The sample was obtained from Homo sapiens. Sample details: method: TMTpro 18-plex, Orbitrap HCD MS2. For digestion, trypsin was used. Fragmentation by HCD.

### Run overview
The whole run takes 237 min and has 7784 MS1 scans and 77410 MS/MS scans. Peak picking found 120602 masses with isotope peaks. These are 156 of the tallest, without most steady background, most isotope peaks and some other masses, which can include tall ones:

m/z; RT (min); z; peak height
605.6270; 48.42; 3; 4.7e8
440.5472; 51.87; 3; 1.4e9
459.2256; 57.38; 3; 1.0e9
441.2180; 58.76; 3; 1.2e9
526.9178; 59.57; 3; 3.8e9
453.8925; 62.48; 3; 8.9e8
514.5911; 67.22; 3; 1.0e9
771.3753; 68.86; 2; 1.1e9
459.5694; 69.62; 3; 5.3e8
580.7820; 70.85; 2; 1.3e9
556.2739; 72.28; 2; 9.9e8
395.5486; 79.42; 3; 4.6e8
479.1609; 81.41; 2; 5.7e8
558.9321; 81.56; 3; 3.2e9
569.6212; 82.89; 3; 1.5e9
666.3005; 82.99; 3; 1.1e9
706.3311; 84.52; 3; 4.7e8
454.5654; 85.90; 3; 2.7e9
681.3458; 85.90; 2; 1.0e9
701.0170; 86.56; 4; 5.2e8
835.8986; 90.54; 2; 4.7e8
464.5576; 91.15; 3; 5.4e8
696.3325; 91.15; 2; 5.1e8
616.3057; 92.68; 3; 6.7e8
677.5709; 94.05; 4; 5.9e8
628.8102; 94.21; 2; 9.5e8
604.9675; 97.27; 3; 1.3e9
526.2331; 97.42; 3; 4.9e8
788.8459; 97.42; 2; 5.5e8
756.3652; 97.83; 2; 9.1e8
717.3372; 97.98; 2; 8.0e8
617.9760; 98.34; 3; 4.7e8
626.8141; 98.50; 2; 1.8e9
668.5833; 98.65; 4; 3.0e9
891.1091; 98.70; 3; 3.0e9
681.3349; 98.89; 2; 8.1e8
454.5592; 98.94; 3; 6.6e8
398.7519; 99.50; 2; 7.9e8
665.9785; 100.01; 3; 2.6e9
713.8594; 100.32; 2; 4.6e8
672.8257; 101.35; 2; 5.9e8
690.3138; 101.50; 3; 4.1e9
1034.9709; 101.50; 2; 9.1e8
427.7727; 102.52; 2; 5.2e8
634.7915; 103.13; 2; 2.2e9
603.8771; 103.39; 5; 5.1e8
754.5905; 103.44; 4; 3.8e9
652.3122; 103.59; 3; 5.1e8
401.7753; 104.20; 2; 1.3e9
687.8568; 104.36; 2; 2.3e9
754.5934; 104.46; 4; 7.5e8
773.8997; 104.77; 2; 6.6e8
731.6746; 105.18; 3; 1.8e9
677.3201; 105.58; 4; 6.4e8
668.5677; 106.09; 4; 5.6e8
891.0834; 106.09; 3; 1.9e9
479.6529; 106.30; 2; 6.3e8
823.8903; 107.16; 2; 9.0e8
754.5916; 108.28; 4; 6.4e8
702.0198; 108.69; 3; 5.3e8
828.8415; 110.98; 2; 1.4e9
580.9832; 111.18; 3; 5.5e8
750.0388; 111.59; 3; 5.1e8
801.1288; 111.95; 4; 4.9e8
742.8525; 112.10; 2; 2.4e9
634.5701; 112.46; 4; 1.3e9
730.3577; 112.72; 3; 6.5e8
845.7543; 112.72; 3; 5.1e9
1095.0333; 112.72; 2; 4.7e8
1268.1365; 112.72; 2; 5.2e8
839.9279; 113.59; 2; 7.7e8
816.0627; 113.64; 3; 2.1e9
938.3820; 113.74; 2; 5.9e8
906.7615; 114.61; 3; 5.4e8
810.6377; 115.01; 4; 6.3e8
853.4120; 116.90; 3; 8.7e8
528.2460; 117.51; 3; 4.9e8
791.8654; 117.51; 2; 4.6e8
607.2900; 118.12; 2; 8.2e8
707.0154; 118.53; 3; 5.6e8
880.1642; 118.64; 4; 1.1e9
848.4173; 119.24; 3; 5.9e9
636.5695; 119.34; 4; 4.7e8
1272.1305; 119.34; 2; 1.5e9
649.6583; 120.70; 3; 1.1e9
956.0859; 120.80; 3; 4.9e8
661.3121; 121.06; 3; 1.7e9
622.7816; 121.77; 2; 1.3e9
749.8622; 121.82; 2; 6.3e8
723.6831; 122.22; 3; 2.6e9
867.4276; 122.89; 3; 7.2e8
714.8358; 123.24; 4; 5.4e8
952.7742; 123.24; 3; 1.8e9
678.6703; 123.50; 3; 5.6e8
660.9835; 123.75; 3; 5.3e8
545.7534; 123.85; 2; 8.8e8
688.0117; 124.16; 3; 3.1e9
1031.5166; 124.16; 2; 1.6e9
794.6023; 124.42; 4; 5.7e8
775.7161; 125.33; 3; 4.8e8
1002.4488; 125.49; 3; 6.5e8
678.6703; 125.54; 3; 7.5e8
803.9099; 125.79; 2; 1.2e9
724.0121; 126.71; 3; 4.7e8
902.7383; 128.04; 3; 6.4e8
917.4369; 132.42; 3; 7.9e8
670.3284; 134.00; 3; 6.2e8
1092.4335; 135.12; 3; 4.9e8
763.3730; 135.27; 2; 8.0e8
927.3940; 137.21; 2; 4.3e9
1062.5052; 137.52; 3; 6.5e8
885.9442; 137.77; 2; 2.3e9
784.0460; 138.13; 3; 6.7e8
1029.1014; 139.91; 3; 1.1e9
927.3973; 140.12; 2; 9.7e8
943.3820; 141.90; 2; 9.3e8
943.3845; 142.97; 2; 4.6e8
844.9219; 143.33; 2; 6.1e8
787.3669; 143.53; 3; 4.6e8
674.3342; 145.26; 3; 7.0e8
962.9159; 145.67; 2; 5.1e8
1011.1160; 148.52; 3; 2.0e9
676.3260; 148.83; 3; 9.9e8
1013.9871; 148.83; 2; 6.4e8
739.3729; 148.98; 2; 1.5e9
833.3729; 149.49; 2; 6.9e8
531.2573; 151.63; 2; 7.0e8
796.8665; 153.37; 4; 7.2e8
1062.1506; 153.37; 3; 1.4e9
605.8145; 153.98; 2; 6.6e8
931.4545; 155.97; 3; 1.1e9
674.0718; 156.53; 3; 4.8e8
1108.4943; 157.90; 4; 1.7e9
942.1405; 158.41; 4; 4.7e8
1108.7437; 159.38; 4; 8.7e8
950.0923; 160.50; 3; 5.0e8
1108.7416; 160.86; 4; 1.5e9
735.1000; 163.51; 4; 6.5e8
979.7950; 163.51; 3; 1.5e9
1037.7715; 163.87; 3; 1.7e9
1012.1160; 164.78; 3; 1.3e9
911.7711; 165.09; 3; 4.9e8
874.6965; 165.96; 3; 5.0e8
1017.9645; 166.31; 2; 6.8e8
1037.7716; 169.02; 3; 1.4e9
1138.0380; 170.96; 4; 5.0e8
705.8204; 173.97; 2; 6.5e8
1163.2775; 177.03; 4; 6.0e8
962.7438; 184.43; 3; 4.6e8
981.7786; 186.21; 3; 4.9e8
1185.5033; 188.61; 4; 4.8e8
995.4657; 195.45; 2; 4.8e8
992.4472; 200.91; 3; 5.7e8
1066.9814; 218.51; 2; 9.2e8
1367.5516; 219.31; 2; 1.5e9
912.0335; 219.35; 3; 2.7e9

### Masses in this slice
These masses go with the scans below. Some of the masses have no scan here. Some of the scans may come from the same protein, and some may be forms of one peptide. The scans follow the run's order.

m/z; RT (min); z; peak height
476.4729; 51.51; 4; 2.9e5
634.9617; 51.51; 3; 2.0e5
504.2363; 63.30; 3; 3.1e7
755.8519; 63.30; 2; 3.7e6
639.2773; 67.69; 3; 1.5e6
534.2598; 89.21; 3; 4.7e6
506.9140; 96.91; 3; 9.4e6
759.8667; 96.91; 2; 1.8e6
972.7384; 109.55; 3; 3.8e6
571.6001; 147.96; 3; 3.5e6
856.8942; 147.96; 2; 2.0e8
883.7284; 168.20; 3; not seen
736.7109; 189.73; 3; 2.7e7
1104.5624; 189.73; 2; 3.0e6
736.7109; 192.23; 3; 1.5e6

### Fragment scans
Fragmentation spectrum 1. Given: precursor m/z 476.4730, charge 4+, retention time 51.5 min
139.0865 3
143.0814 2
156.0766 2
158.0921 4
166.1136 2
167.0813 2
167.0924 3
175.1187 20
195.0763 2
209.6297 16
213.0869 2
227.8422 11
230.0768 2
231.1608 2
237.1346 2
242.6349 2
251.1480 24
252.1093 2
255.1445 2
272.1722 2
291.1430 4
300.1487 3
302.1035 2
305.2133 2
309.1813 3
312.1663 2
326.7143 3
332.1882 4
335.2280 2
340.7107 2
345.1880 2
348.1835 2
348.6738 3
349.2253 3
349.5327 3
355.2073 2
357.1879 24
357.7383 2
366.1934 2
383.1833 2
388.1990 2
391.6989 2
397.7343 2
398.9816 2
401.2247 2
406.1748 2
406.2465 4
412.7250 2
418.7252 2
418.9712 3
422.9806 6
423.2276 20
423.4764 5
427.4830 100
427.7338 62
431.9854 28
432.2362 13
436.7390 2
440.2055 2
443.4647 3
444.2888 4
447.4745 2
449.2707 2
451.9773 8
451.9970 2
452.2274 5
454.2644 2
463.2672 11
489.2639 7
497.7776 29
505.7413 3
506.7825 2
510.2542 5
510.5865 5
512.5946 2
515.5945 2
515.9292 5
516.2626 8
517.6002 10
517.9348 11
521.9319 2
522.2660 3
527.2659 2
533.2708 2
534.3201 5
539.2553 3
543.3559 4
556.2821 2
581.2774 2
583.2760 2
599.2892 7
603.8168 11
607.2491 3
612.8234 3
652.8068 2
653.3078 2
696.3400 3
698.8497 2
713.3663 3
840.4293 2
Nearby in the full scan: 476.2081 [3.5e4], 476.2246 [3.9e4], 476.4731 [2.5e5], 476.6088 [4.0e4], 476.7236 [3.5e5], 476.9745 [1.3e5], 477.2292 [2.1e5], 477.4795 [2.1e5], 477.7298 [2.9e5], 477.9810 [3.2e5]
Potential peptides:
1) [TMTpro]-RVHNNS[Phospho]PDT[Phospho]SRR [0.85]
2) [TMTpro]-RVHNNS[Phospho]PDTS[Phospho]RR [0.15]
Labelled peaks for the leading candidate:
ion	m/z
y1-17	158.0921
y2^2	166.1136
y1	175.1187
y3^2	209.6297
b1^2	231.1608
y4-98^2	251.1480
intact tag	305.2133
b5^3	309.1813
b3-17^2	340.7107
b3^2	349.2253
y6-98^2	357.1879
b4-17^2	397.7343
y3-17	401.2247
y6^2	406.1748
b4^2	406.2465
precursor-98^4	451.9773
precursor-98^4 13C	452.2274
b5-18^2	454.2644
b5^2	463.2672
b6-98^2	497.7776
b2-17	543.3559
b8-98^2	603.8168
b8^2	652.8068
b8^2 13C	653.3078
y6-98	713.3663

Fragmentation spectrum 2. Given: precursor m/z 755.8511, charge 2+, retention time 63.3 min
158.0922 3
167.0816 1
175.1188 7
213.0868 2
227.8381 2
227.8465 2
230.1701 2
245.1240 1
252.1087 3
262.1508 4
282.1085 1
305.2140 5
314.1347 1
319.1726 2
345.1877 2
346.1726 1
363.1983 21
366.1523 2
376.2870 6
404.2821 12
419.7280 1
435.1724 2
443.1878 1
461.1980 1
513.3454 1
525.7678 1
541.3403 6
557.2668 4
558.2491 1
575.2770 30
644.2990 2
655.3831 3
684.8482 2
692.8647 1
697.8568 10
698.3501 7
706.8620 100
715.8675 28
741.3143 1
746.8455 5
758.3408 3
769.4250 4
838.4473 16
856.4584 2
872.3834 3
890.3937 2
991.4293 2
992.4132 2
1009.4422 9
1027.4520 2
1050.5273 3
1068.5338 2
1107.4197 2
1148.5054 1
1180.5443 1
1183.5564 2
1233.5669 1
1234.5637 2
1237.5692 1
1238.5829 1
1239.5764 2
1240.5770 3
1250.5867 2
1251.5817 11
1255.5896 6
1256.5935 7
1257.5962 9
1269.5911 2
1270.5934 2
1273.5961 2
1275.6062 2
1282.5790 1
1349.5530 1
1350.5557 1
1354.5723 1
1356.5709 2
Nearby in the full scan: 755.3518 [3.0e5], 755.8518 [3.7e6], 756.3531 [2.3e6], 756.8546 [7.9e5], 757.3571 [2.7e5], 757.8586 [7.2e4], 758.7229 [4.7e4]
Potential peptides:
1) [TMTpro]-VHNNS[Phospho]PDTSR [0.99]
Labelled peaks:
ion	m/z
y1-17	158.0922
y1	175.1188
int PD	213.0868
y2-17	245.1240
int HN	252.1087
y2	262.1508
intact tag	305.2140
int PDT	314.1347
y3-18	345.1877
y3-17	346.1726
y3	363.1983
int HNN	366.1523
a1	376.2870
b1	404.2821
b5-98^2	419.7280
y4-17	461.1980
a2	513.3454
b7-98^2	525.7678
b2	541.3403
y5-18	557.2668
y5-17	558.2491
y5	575.2770
y6-98	644.2990
b3	655.3831
precursor-98^2	706.8620
precursor-18^2	746.8455
y7-98	758.3408
b4	769.4250
b5-98	838.4473
y8-98	872.3834
y9-98	1009.4422
b7-98	1050.5273
y9	1107.4197
b7	1148.5054

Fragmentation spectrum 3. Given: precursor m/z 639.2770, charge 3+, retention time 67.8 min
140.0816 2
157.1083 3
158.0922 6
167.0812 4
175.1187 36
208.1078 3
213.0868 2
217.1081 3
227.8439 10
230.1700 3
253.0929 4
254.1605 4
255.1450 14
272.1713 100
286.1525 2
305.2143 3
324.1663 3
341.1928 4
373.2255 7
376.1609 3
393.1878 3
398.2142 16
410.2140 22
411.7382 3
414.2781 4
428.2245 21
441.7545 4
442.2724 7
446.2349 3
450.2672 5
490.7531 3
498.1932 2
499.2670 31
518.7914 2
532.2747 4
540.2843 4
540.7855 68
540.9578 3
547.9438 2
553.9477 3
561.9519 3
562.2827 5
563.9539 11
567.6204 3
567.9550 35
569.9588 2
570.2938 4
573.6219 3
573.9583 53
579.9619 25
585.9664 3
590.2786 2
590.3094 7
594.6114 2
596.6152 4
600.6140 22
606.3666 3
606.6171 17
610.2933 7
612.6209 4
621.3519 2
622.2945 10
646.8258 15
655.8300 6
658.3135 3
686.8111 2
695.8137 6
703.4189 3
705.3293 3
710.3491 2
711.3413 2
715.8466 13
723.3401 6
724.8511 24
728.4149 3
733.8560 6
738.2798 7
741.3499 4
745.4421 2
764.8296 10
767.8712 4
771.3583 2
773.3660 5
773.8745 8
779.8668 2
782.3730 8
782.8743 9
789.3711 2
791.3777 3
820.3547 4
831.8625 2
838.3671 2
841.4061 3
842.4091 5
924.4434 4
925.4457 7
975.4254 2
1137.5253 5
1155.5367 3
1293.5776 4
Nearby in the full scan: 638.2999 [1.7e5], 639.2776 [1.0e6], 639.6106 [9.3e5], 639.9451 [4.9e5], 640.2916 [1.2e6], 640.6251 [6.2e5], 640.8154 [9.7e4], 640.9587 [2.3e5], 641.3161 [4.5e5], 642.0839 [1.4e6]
Potential peptides:
1) [TMTpro]-HFRHDT[Phospho]PDSS[Phospho]PR [0.95]
Labelled peaks:
ion	m/z
y1-18	157.1083
y1-17	158.0922
y1	175.1187
int PD	213.0868
int HD	253.0929
y2-18	254.1605
y2-17	255.1450
y2	272.1713
intact tag	305.2143
y3-98	341.1928
b3^2	373.2255
a1	414.2781
y4-98	428.2245
b4^2	441.7545
b1	442.2724
b5-17^2	490.7531
b5^2	499.2670
b6-98^2	540.7855
precursor-98^3	606.6171
b8-98^2	646.8258
b8-18^2	686.8111
b8^2	695.8137
b3-17	728.4149
y6	738.2798
b3	745.4421

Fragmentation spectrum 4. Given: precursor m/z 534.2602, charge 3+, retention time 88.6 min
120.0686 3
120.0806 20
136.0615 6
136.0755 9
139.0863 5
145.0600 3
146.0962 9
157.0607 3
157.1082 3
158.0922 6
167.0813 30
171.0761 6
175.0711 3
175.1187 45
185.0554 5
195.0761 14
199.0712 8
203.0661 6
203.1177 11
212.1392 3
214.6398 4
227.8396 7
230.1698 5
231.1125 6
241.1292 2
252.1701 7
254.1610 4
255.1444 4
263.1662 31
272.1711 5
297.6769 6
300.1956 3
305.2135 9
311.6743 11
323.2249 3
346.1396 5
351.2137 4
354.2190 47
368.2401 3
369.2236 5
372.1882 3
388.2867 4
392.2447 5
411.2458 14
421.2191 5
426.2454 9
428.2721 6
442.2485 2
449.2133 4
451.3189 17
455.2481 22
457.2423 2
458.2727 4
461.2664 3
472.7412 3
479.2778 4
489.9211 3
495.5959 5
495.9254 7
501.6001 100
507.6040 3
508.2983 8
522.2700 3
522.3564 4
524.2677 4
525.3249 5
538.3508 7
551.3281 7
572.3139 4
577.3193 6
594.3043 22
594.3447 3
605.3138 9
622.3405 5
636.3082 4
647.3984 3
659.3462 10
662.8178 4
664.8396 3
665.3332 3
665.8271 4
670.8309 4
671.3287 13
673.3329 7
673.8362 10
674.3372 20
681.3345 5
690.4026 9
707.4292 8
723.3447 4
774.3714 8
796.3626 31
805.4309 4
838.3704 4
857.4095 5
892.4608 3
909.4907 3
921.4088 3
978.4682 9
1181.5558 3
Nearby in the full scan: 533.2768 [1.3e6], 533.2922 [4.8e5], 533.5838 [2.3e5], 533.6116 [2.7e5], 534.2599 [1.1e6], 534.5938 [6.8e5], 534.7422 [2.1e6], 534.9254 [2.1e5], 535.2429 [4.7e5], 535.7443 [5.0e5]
Potential peptides:
1) [TMTpro]-SSDSDLS[Phospho]PPRR [0.99]
Labelled peaks:
ion	m/z
y1-18	157.1082
y1-17	158.0922
int SD-28	175.0711
y1	175.1187
int SD-18	185.0554
int SD	203.0661
y3^2	214.6398
int PR	254.1610
y4^2	263.1662
y5-98^2	297.6769
intact tag	305.2135
int PPR	351.2137
y6-98^2	354.2190
b1	392.2447
y3-17	411.2458
y3	428.2721
y8-98^2	455.2481
b2-18	461.2664
b2	479.2778
precursor-98^3	501.6001
y4-17	508.2983
y4	525.3249
b3	594.3043
y5-98	594.3447
b10-98^2	664.8396
b4	681.3345
y6-98	707.4292
b5	796.3626
y8-98	909.4907
b7-98	978.4682

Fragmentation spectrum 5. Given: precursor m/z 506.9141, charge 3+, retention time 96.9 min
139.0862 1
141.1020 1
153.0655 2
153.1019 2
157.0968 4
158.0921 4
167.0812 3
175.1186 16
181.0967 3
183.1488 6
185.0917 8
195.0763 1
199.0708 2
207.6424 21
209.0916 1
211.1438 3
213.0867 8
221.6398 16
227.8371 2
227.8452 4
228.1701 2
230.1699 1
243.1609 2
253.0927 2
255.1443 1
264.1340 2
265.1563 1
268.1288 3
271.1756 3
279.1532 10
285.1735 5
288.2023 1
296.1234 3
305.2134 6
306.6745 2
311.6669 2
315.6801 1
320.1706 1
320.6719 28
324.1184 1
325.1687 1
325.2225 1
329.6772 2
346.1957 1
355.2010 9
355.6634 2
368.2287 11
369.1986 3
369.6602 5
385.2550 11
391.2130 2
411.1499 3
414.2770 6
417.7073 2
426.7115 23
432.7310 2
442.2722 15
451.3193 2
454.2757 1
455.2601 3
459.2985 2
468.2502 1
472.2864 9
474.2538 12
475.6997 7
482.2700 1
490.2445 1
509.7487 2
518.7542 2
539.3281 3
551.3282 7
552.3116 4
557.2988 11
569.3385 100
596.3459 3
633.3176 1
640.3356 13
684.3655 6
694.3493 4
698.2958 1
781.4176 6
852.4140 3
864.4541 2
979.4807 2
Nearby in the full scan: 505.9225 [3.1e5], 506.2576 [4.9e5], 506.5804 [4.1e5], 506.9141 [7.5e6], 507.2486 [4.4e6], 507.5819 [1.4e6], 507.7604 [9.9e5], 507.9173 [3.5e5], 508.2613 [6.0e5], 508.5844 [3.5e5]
Potential peptides:
1) [TMTpro]-HDT[Phospho]PDPSPLR [0.99]
Labelled peaks:
ion	m/z
int PS-28	157.0968
y1-17	158.0921
int PS-18	167.0812
y1	175.1186
int PL-28	183.1488
int PS	185.0917
int PL	211.1438
int PD	213.0867
b1^2	221.6398
y2-17	271.1756
b2^2	279.1532
y5^2	285.1735
y2	288.2023
intact tag	305.2134
b3-98^2	320.6719
y3-17	368.2287
b4-98^2	369.1986
b3^2	369.6602
y3	385.2550
y7^2	391.2130
a1	414.2770
b5-98^2	426.7115
y8-98^2	432.7310
b1	442.2722
y4-18	454.2757
y4-17	455.2601
y4	472.2864
precursor-98^3	474.2538
b5^2	475.6997
y9-98^2	490.2445
b7-98^2	518.7542
y5-18	551.3282
y5-17	552.3116
b2	557.2988
y5	569.3385
b3-98	640.3356
y6	684.3655
y7	781.4176
b5-98	852.4140
y8-98	864.4541
y9-98	979.4807

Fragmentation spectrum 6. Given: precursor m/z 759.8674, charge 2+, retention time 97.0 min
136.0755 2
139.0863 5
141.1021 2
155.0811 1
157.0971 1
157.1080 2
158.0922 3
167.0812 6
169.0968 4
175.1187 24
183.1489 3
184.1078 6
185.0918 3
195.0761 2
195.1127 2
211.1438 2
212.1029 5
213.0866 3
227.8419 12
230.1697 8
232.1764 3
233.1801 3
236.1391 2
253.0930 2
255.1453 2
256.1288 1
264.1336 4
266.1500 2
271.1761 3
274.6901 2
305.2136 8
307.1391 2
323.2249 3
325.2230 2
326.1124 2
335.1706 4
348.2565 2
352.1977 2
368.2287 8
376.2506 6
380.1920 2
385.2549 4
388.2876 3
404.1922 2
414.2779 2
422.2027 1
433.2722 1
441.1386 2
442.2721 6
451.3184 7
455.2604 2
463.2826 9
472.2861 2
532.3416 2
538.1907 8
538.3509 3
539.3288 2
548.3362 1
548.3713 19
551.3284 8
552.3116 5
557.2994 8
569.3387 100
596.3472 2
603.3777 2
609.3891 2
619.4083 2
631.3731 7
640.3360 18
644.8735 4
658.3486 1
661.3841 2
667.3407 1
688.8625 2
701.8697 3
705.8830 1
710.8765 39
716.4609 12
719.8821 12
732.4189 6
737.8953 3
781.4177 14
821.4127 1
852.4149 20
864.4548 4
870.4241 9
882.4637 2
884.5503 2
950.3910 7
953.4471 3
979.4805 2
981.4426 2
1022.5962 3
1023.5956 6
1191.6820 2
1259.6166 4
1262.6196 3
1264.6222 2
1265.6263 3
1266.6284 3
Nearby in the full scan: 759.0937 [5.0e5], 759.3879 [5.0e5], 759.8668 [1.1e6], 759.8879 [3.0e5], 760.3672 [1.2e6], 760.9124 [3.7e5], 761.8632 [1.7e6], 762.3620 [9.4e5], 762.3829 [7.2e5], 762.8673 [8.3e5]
Same neutral mass as scan 5, in a different charge state and at about the same time. Shared peaks include scan 5's b1, b2, y1, y3, y4, y5 and y7.
Potential peptides:
1) [TMTpro]-HDT[Phospho]PDPSPLR [0.99]
Labelled peaks:
ion	m/z
int PS-28	157.0971
y1-18	157.1080
y1-17	158.0922
int PS-18	167.0812
y1	175.1187
int PL-28	183.1489
int PS	185.0918
int PL	211.1438
int PD	213.0866
y2-17	271.1761
intact tag	305.2136
y3-17	368.2287
y3	385.2549
a1	414.2779
b1	442.2721
y4-17	455.2604
y4	472.2861
y5-18	551.3284
y5-17	552.3116
b2	557.2994
y5	569.3387
b3-98	640.3360
y6-17	667.3407
precursor-98^2	710.8765
y7	781.4177
b5-98	852.4149
y8-98	864.4548
b5	950.3910
y9-98	979.4805

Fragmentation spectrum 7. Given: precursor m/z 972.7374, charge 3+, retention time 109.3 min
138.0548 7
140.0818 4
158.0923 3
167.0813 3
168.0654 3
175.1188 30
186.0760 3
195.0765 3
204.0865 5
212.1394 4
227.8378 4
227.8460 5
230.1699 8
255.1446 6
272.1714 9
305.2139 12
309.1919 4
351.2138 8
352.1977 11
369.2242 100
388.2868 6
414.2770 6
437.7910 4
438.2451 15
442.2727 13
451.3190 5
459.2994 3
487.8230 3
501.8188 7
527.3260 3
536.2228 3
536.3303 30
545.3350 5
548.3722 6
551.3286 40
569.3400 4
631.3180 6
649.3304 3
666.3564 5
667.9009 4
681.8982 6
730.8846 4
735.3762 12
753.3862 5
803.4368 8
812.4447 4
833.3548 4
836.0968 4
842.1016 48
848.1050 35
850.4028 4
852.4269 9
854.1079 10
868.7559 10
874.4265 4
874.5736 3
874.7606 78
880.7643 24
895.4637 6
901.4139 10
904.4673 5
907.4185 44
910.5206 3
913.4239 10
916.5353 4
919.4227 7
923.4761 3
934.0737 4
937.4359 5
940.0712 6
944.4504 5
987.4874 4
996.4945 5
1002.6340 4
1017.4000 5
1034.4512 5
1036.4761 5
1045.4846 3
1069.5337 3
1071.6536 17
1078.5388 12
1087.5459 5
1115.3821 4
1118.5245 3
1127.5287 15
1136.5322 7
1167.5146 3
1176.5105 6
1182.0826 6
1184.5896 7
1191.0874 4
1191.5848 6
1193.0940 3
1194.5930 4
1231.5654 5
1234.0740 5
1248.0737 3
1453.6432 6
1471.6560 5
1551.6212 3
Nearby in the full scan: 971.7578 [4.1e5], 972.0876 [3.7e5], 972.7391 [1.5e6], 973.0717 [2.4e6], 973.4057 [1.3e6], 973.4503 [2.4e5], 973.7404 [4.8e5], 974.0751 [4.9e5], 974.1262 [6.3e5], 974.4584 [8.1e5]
Potential peptides:
1) [TMTpro]-HK[TMTpro]QS[Phospho]PGHQDS[Phospho]DS[Phospho]DLS[Phospho]PPR [0.95]
Labelled peaks:
ion	m/z
y1-17	158.0923
y1	175.1188
y2-17	255.1446
y2	272.1714
intact tag	305.2139
y3-18	351.2138
y3-17	352.1977
y3	369.2242
a1	414.2770
b2^2	437.7910
y4-98	438.2451
b1	442.2727
b3^2	501.8188
y4	536.2228
b4-98^2	536.3303
y5-98	551.3286
y6-98	666.3564
b7-98^2	681.8982
b7^2	730.8846
b9-98^2	803.4368
y7-98	833.3548
b9^2	852.4269
b2	874.5736
precursor-98^3	940.0712
b11-98^2	944.4504
b3	1002.6340
b4-98	1071.6536
y9-98	1115.3821

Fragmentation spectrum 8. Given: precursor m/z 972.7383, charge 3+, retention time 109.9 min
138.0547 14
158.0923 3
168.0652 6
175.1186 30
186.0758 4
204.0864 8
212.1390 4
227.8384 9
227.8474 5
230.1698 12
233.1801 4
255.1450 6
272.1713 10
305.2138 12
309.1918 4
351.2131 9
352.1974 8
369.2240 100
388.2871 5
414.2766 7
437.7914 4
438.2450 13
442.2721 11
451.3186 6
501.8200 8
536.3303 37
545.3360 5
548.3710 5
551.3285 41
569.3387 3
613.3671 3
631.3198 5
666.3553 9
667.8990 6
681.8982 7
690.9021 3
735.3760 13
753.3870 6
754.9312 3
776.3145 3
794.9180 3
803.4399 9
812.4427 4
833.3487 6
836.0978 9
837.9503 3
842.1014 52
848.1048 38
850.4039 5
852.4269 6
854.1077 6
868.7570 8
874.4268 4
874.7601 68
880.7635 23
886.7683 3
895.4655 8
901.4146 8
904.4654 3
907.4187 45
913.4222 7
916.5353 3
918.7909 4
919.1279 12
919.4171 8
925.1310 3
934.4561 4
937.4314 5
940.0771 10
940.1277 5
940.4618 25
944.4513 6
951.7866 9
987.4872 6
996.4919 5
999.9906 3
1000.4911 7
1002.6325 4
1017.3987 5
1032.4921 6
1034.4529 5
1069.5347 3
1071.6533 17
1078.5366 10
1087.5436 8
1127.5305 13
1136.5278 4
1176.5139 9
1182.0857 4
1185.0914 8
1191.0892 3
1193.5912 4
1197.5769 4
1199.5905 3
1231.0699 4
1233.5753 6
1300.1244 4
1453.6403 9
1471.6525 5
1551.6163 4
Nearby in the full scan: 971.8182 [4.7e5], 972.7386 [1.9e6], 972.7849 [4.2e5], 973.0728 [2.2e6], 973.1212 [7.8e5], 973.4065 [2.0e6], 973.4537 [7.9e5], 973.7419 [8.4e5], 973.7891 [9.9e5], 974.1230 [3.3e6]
Same precursor as scan 7. Shared peaks include that scan's b1, b2^2, b3, b3^2, b9^2, y1, y2 and y3.
Potential peptides:
1) [TMTpro]-HK[TMTpro]QS[Phospho]PGHQDS[Phospho]DS[Phospho]DLS[Phospho]PPR [0.95]
Labelled peaks:
ion	m/z
y1-17	158.0923
y1	175.1186
y2-17	255.1450
y2	272.1713
intact tag	305.2138
y3-18	351.2131
y3-17	352.1974
y3	369.2240
a1	414.2766
b2^2	437.7914
y4-98	438.2450
b1	442.2721
b3^2	501.8200
b4-98^2	536.3303
y5-98	551.3285
b6-98^2	613.3671
y6-98	666.3553
b7-98^2	681.8982
b8^2	794.9180
b9-98^2	803.4399
y7-98	833.3487
b9^2	852.4269
precursor-98^3	940.0771
b11-98^2	944.4513
b3	1002.6325
b4-98	1071.6533

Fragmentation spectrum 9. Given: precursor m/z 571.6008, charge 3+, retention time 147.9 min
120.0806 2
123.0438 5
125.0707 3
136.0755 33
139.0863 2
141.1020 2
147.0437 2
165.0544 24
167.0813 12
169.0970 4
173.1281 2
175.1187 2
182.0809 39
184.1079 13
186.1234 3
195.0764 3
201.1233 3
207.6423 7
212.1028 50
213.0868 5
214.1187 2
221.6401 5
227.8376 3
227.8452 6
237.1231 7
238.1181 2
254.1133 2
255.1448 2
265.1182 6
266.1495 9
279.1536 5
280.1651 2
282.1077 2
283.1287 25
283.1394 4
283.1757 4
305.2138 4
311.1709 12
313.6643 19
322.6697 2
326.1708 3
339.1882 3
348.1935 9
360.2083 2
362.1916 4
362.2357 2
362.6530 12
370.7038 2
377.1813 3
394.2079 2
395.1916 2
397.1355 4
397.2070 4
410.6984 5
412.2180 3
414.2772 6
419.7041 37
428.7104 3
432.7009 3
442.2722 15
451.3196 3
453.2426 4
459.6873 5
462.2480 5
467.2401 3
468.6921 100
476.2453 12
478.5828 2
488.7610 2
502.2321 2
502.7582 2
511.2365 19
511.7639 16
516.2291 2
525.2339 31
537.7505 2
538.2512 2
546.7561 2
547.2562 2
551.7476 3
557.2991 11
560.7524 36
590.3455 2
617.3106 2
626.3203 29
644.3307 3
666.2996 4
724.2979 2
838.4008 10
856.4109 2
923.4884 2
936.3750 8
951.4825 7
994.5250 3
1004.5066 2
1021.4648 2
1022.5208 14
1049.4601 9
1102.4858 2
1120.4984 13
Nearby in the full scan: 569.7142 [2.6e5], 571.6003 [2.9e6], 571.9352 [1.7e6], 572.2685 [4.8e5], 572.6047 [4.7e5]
Potential peptides:
1) [TMTpro]-HDS[Phospho]PDLAPNVTY [0.99]
Labelled peaks:
ion	m/z
Imm-Y	136.0755
int AP-28	141.1020
int AP	169.0970
int VT-28	173.1281
y1	182.0809
int PN-28	184.1079
int NV-28	186.1234
int VT	201.1233
int PN	212.1028
int PD	213.0868
int NV	214.1187
b1^2	221.6401
y2-18	265.1182
b2^2	279.1536
y2	283.1287
int APN	283.1394
intact tag	305.2138
int PNV	311.1709
b3-98^2	313.6643
int PDL	326.1708
b4-98^2	362.1916
b3^2	362.6530
int PDLA	397.2070
int PNVT	412.2180
a1	414.2772
b5-98^2	419.7041
b1	442.2722
b5-18^2	459.6873
b5^2	468.6921
b6-98^2	476.2453
b7-98^2	511.7639
b6-18^2	516.2291
b6^2	525.2339
b7-18^2	551.7476
b2	557.2991
b7^2	560.7524
b9-98^2	617.3106
b3-98	626.3203
b9^2	666.2996
b3	724.2979
b5-98	838.4008
b5	936.3750
b6-98	951.4825
a6	1021.4648
b7-98	1022.5208
b6	1049.4601
b7-18	1102.4858
b7	1120.4984

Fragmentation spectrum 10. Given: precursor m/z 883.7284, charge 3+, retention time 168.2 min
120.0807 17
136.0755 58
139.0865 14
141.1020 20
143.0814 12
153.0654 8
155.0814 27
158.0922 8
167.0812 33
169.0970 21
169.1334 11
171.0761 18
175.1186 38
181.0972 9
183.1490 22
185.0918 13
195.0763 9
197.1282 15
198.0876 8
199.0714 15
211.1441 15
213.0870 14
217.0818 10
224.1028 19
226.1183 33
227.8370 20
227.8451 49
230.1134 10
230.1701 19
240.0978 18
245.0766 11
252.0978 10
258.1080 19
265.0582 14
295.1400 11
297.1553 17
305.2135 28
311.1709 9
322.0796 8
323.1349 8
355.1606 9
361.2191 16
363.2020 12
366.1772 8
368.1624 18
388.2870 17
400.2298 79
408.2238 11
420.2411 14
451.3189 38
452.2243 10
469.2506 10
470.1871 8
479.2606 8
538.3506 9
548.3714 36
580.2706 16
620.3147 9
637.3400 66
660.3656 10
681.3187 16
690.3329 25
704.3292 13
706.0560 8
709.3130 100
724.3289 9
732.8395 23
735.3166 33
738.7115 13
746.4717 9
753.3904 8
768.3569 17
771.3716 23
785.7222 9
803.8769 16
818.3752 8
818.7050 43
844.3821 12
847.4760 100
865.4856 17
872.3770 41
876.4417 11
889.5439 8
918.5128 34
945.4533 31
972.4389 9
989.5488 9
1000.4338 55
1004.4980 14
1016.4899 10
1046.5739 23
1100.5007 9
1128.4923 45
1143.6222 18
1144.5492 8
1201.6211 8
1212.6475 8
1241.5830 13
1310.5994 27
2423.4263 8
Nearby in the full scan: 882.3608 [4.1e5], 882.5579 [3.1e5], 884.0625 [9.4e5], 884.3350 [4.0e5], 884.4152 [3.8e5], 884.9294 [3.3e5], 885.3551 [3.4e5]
Potential peptides:
1) [TMTpro]-DC[Carbamidomethyl]EYQQIS[Phospho]PGAAPLPAS[Phospho]PGAR [0.99]
Labelled peaks:
ion	m/z
Imm-Y	136.0755
int AP-28	141.1020
int AA	143.0814
int PG	155.0814
y1-17	158.0922
int AP	169.0970
y1	175.1186
int PL-28	183.1490
int PL	211.1441
int PGA	226.1183
int S[Phospho]P	265.0582
int PGAA	297.1553
intact tag	305.2135
int S[Phospho]PG	322.0796
y7^2	368.1624
y4	400.2298
b1	420.2411
y5-98	469.2506
b2	580.2706
y7-98	637.3400
a3	681.3187
b3	709.3130
y7	735.3166
a4	844.3821
y9-98	847.4760
b4	872.3770
y10-98	918.5128
y9	945.4533
a5	972.4389
y11-98	989.5488
b5	1000.4338
y10	1016.4899
y12-98	1046.5739
a6	1100.5007
b6	1128.4923
y13-98	1143.6222
y12	1144.5492
b7	1241.5830
b8-98	1310.5994

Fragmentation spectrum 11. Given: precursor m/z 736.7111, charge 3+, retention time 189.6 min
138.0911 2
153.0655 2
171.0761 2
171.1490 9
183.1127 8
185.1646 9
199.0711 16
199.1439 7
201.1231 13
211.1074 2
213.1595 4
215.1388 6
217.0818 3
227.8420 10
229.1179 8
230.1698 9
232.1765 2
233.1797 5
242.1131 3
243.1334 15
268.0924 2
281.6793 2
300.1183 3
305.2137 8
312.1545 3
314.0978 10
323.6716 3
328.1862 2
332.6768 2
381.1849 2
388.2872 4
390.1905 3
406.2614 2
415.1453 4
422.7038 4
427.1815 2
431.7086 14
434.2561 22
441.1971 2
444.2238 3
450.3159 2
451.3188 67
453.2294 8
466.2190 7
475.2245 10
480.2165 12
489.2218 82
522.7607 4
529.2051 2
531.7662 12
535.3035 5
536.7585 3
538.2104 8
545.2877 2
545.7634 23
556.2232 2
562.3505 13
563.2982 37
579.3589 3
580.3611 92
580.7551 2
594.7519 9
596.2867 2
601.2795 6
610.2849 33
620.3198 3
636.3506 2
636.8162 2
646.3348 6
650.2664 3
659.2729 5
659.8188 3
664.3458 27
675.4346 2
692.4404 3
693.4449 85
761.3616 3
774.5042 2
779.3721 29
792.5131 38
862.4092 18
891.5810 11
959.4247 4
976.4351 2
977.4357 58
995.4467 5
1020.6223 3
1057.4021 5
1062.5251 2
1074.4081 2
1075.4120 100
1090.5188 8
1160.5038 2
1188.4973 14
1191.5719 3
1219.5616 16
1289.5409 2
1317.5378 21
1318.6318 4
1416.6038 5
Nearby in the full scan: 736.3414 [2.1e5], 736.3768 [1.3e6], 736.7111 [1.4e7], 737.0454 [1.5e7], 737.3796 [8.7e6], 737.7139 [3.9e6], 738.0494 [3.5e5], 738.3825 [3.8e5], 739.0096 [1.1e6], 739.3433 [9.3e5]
Potential peptides:
1) [TMTpro]-EETDT[Phospho]DLEVVLEK[TMTpro] [0.99]
Labelled peaks:
ion	m/z
int VV-28	171.1490
int VL-28	185.1646
int TD-18	199.0711
int VV	199.1439
int DL-28	201.1231
int VL	213.1595
int LE-28	215.1388
int TD	217.0818
int DL	229.1179
int LE	243.1334
y2-18^2	281.6793
intact tag	305.2137
int EVV	328.1862
a1	406.2614
b1	434.2561
y1	451.3188
a2	535.3035
b2-18	545.2877
y2-18	562.3505
b2	563.2982
y2	580.3611
a3	636.3506
b3-18	646.3348
b3	664.3458
y3-18	675.4346
y3	693.4449
b4-18	761.3616
y4-18	774.5042
b4	779.3721
y4	792.5131
b5-98	862.4092
y5	891.5810
b6-98	977.4357
y6	1020.6223
b6-18	1057.4021
b6	1075.4120
b7-98	1090.5188
a7	1160.5038
b7	1188.4973
b8-98	1219.5616
a8	1289.5409
b8	1317.5378
b9-98	1318.6318
b9	1416.6038

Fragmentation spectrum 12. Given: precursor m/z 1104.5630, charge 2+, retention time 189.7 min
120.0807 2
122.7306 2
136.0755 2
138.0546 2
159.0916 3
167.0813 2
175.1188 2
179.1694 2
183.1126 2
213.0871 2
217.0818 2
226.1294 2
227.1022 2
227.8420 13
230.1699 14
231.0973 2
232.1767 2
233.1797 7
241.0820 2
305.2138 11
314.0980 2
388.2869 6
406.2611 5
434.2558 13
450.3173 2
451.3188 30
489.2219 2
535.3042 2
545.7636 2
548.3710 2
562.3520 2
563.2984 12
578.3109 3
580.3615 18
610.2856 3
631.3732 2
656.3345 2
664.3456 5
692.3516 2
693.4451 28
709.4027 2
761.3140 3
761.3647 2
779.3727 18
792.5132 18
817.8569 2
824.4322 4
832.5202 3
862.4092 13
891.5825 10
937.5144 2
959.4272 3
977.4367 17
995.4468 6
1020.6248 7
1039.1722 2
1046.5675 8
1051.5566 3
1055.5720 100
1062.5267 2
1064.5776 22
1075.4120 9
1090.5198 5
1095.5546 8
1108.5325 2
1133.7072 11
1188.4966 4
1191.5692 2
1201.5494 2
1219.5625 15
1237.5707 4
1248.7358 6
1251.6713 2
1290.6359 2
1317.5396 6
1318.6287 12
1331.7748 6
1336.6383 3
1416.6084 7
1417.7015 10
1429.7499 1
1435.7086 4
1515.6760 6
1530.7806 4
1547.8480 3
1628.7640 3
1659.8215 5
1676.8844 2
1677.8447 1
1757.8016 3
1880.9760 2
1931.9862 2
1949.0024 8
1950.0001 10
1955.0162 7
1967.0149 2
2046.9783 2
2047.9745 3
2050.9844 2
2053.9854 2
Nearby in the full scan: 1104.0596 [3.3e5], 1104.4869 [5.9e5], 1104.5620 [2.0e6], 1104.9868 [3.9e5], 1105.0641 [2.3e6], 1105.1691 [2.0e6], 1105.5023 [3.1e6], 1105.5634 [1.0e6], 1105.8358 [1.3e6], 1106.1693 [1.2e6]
Same neutral mass as scan 11, at another charge and at about the same time. Recurring here: scan 11's b8, b9, y1, y2, y3, y4, y5 and y6.
Potential peptides:
1) [TMTpro]-EETDT[Phospho]DLEVVLEK[TMTpro] [0.99]
Labelled peaks:
ion	m/z
int ET-18	213.0871
int TD	217.0818
int ET	231.0973
intact tag	305.2138
a1	406.2611
b1	434.2558
y1	451.3188
a2	535.3042
y2-18	562.3520
b2	563.2984
y2	580.3615
b3	664.3456
y3	693.4451
b4-18	761.3647
b4	779.3727
y4	792.5132
b5-98	862.4092
y5	891.5825
b6-98	977.4367
y6	1020.6248
precursor-98^2	1055.5720
b6	1075.4120
b7-98	1090.5198
precursor-18^2	1095.5546
y7	1133.7072
b7	1188.4966
b8-98	1219.5625
y8	1248.7358
b8	1317.5396
b9-98	1318.6287
y9-98	1331.7748
b9	1416.6084
b10-98	1417.7015
y9	1429.7499
b10	1515.6760
b11-98	1530.7806
y11-98	1547.8480
b11	1628.7640
b12-98	1659.8215
y12-98	1676.8844
b12	1757.8016

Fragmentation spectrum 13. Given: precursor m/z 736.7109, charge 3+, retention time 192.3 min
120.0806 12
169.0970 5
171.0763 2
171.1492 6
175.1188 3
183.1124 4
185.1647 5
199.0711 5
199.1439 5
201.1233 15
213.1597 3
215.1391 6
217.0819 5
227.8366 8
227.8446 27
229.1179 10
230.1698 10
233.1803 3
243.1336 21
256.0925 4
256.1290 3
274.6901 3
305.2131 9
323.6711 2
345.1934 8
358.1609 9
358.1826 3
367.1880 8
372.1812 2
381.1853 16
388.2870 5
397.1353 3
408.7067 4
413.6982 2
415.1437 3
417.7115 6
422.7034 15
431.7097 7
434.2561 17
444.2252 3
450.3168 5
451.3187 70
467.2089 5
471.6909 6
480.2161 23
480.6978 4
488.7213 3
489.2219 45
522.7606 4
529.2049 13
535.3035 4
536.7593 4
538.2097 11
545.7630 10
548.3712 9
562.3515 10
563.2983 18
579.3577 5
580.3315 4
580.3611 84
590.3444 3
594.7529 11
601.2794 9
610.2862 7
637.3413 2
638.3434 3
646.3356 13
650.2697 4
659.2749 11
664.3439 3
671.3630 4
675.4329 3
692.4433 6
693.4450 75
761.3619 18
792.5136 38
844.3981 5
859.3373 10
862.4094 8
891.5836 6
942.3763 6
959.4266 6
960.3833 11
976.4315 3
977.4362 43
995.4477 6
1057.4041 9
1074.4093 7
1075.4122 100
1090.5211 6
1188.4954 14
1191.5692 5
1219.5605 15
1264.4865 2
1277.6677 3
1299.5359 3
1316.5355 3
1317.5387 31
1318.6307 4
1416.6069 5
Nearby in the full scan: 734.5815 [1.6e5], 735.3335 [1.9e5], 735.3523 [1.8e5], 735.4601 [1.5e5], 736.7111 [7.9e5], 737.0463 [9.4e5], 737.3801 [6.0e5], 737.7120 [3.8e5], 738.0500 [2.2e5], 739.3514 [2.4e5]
The same neutral mass as scan 12, at another charge, but 3 min later. A modification may sit on another residue here, which would move the fragments between the two sites. Shared peaks include that scan's b7, b8, b9, y1, y2, y3, y4 and y5.
Potential peptides:
1) [TMTpro]-EET[Phospho]DTDLEVVLEK[TMTpro] [0.99]
Labelled peaks:
ion	m/z
int VV-28	171.1492
int VL-28	185.1647
int DT-18	199.0711
int VV	199.1439
int DL-28	201.1233
int VL	213.1597
int LE-28	215.1391
int DT	217.0819
int DL	229.1179
int LE	243.1336
intact tag	305.2131
int DLE	358.1609
b1	434.2561
y1	451.3187
a2	535.3035
y2-18	562.3515
b2	563.2983
y2	580.3611
b3-98	646.3356
y3-18	675.4329
y3	693.4450
b4-98	761.3619
y4	792.5136
b4	859.3373
b5-98	862.4094
y5	891.5836
b5-18	942.3763
b5	960.3833
b6-98	977.4362
b6-18	1057.4041
b6	1075.4122
b7-98	1090.5211
b7	1188.4954
b8-98	1219.5605
b8-18	1299.5359
b8	1317.5387
b9-98	1318.6307
b9	1416.6069

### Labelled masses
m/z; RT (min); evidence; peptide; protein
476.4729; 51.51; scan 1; [TMTpro]-RVHNNS[Phospho]PDT[Phospho]SRR (site uncertain); BUD13
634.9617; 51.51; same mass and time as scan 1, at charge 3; [TMTpro]-RVHNNS[Phospho]PDT[Phospho]SRR (site uncertain); BUD13
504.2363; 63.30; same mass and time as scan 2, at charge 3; [TMTpro]-VHNNS[Phospho]PDTSR; BUD13
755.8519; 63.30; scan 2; [TMTpro]-VHNNS[Phospho]PDTSR; BUD13
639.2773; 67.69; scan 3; [TMTpro]-HFRHDT[Phospho]PDSS[Phospho]PR; BUD13
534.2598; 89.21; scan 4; [TMTpro]-SSDSDLS[Phospho]PPRR; BUD13
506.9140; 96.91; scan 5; [TMTpro]-HDT[Phospho]PDPSPLR; BUD13
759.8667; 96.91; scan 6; [TMTpro]-HDT[Phospho]PDPSPLR; BUD13
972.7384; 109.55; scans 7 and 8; [TMTpro]-HK[TMTpro]QS[Phospho]PGHQDS[Phospho]DS[Phospho]DLS[Phospho]PPR; BUD13
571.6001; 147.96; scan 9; [TMTpro]-HDS[Phospho]PDLAPNVTY; BUD13
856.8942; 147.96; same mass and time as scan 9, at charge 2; [TMTpro]-HDS[Phospho]PDLAPNVTY; BUD13
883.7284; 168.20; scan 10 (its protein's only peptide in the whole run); [TMTpro]-DC[Carbamidomethyl]EYQQIS[Phospho]PGAAPLPAS[Phospho]PGAR; ZDHHC18 (rests on one peptide)
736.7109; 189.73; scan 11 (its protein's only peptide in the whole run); [TMTpro]-EETDT[Phospho]DLEVVLEK[TMTpro]; KNOP1 (rests on one peptide)
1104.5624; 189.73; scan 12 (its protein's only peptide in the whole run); [TMTpro]-EETDT[Phospho]DLEVVLEK[TMTpro]; KNOP1 (rests on one peptide)
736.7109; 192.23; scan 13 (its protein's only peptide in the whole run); [TMTpro]-EET[Phospho]DTDLEVVLEK[TMTpro]; KNOP1 (rests on one peptide)

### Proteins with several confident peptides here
- Scans 1, 2, 3, 4, 5, 6, 7, 8 and 9: 7 peptides of BUD13 homolog (BUD13, Q9BRD0). These scans cover residues 118-129, 157-166, 243-254, 269-280, 361-378 and 385-395 of its 619 residues.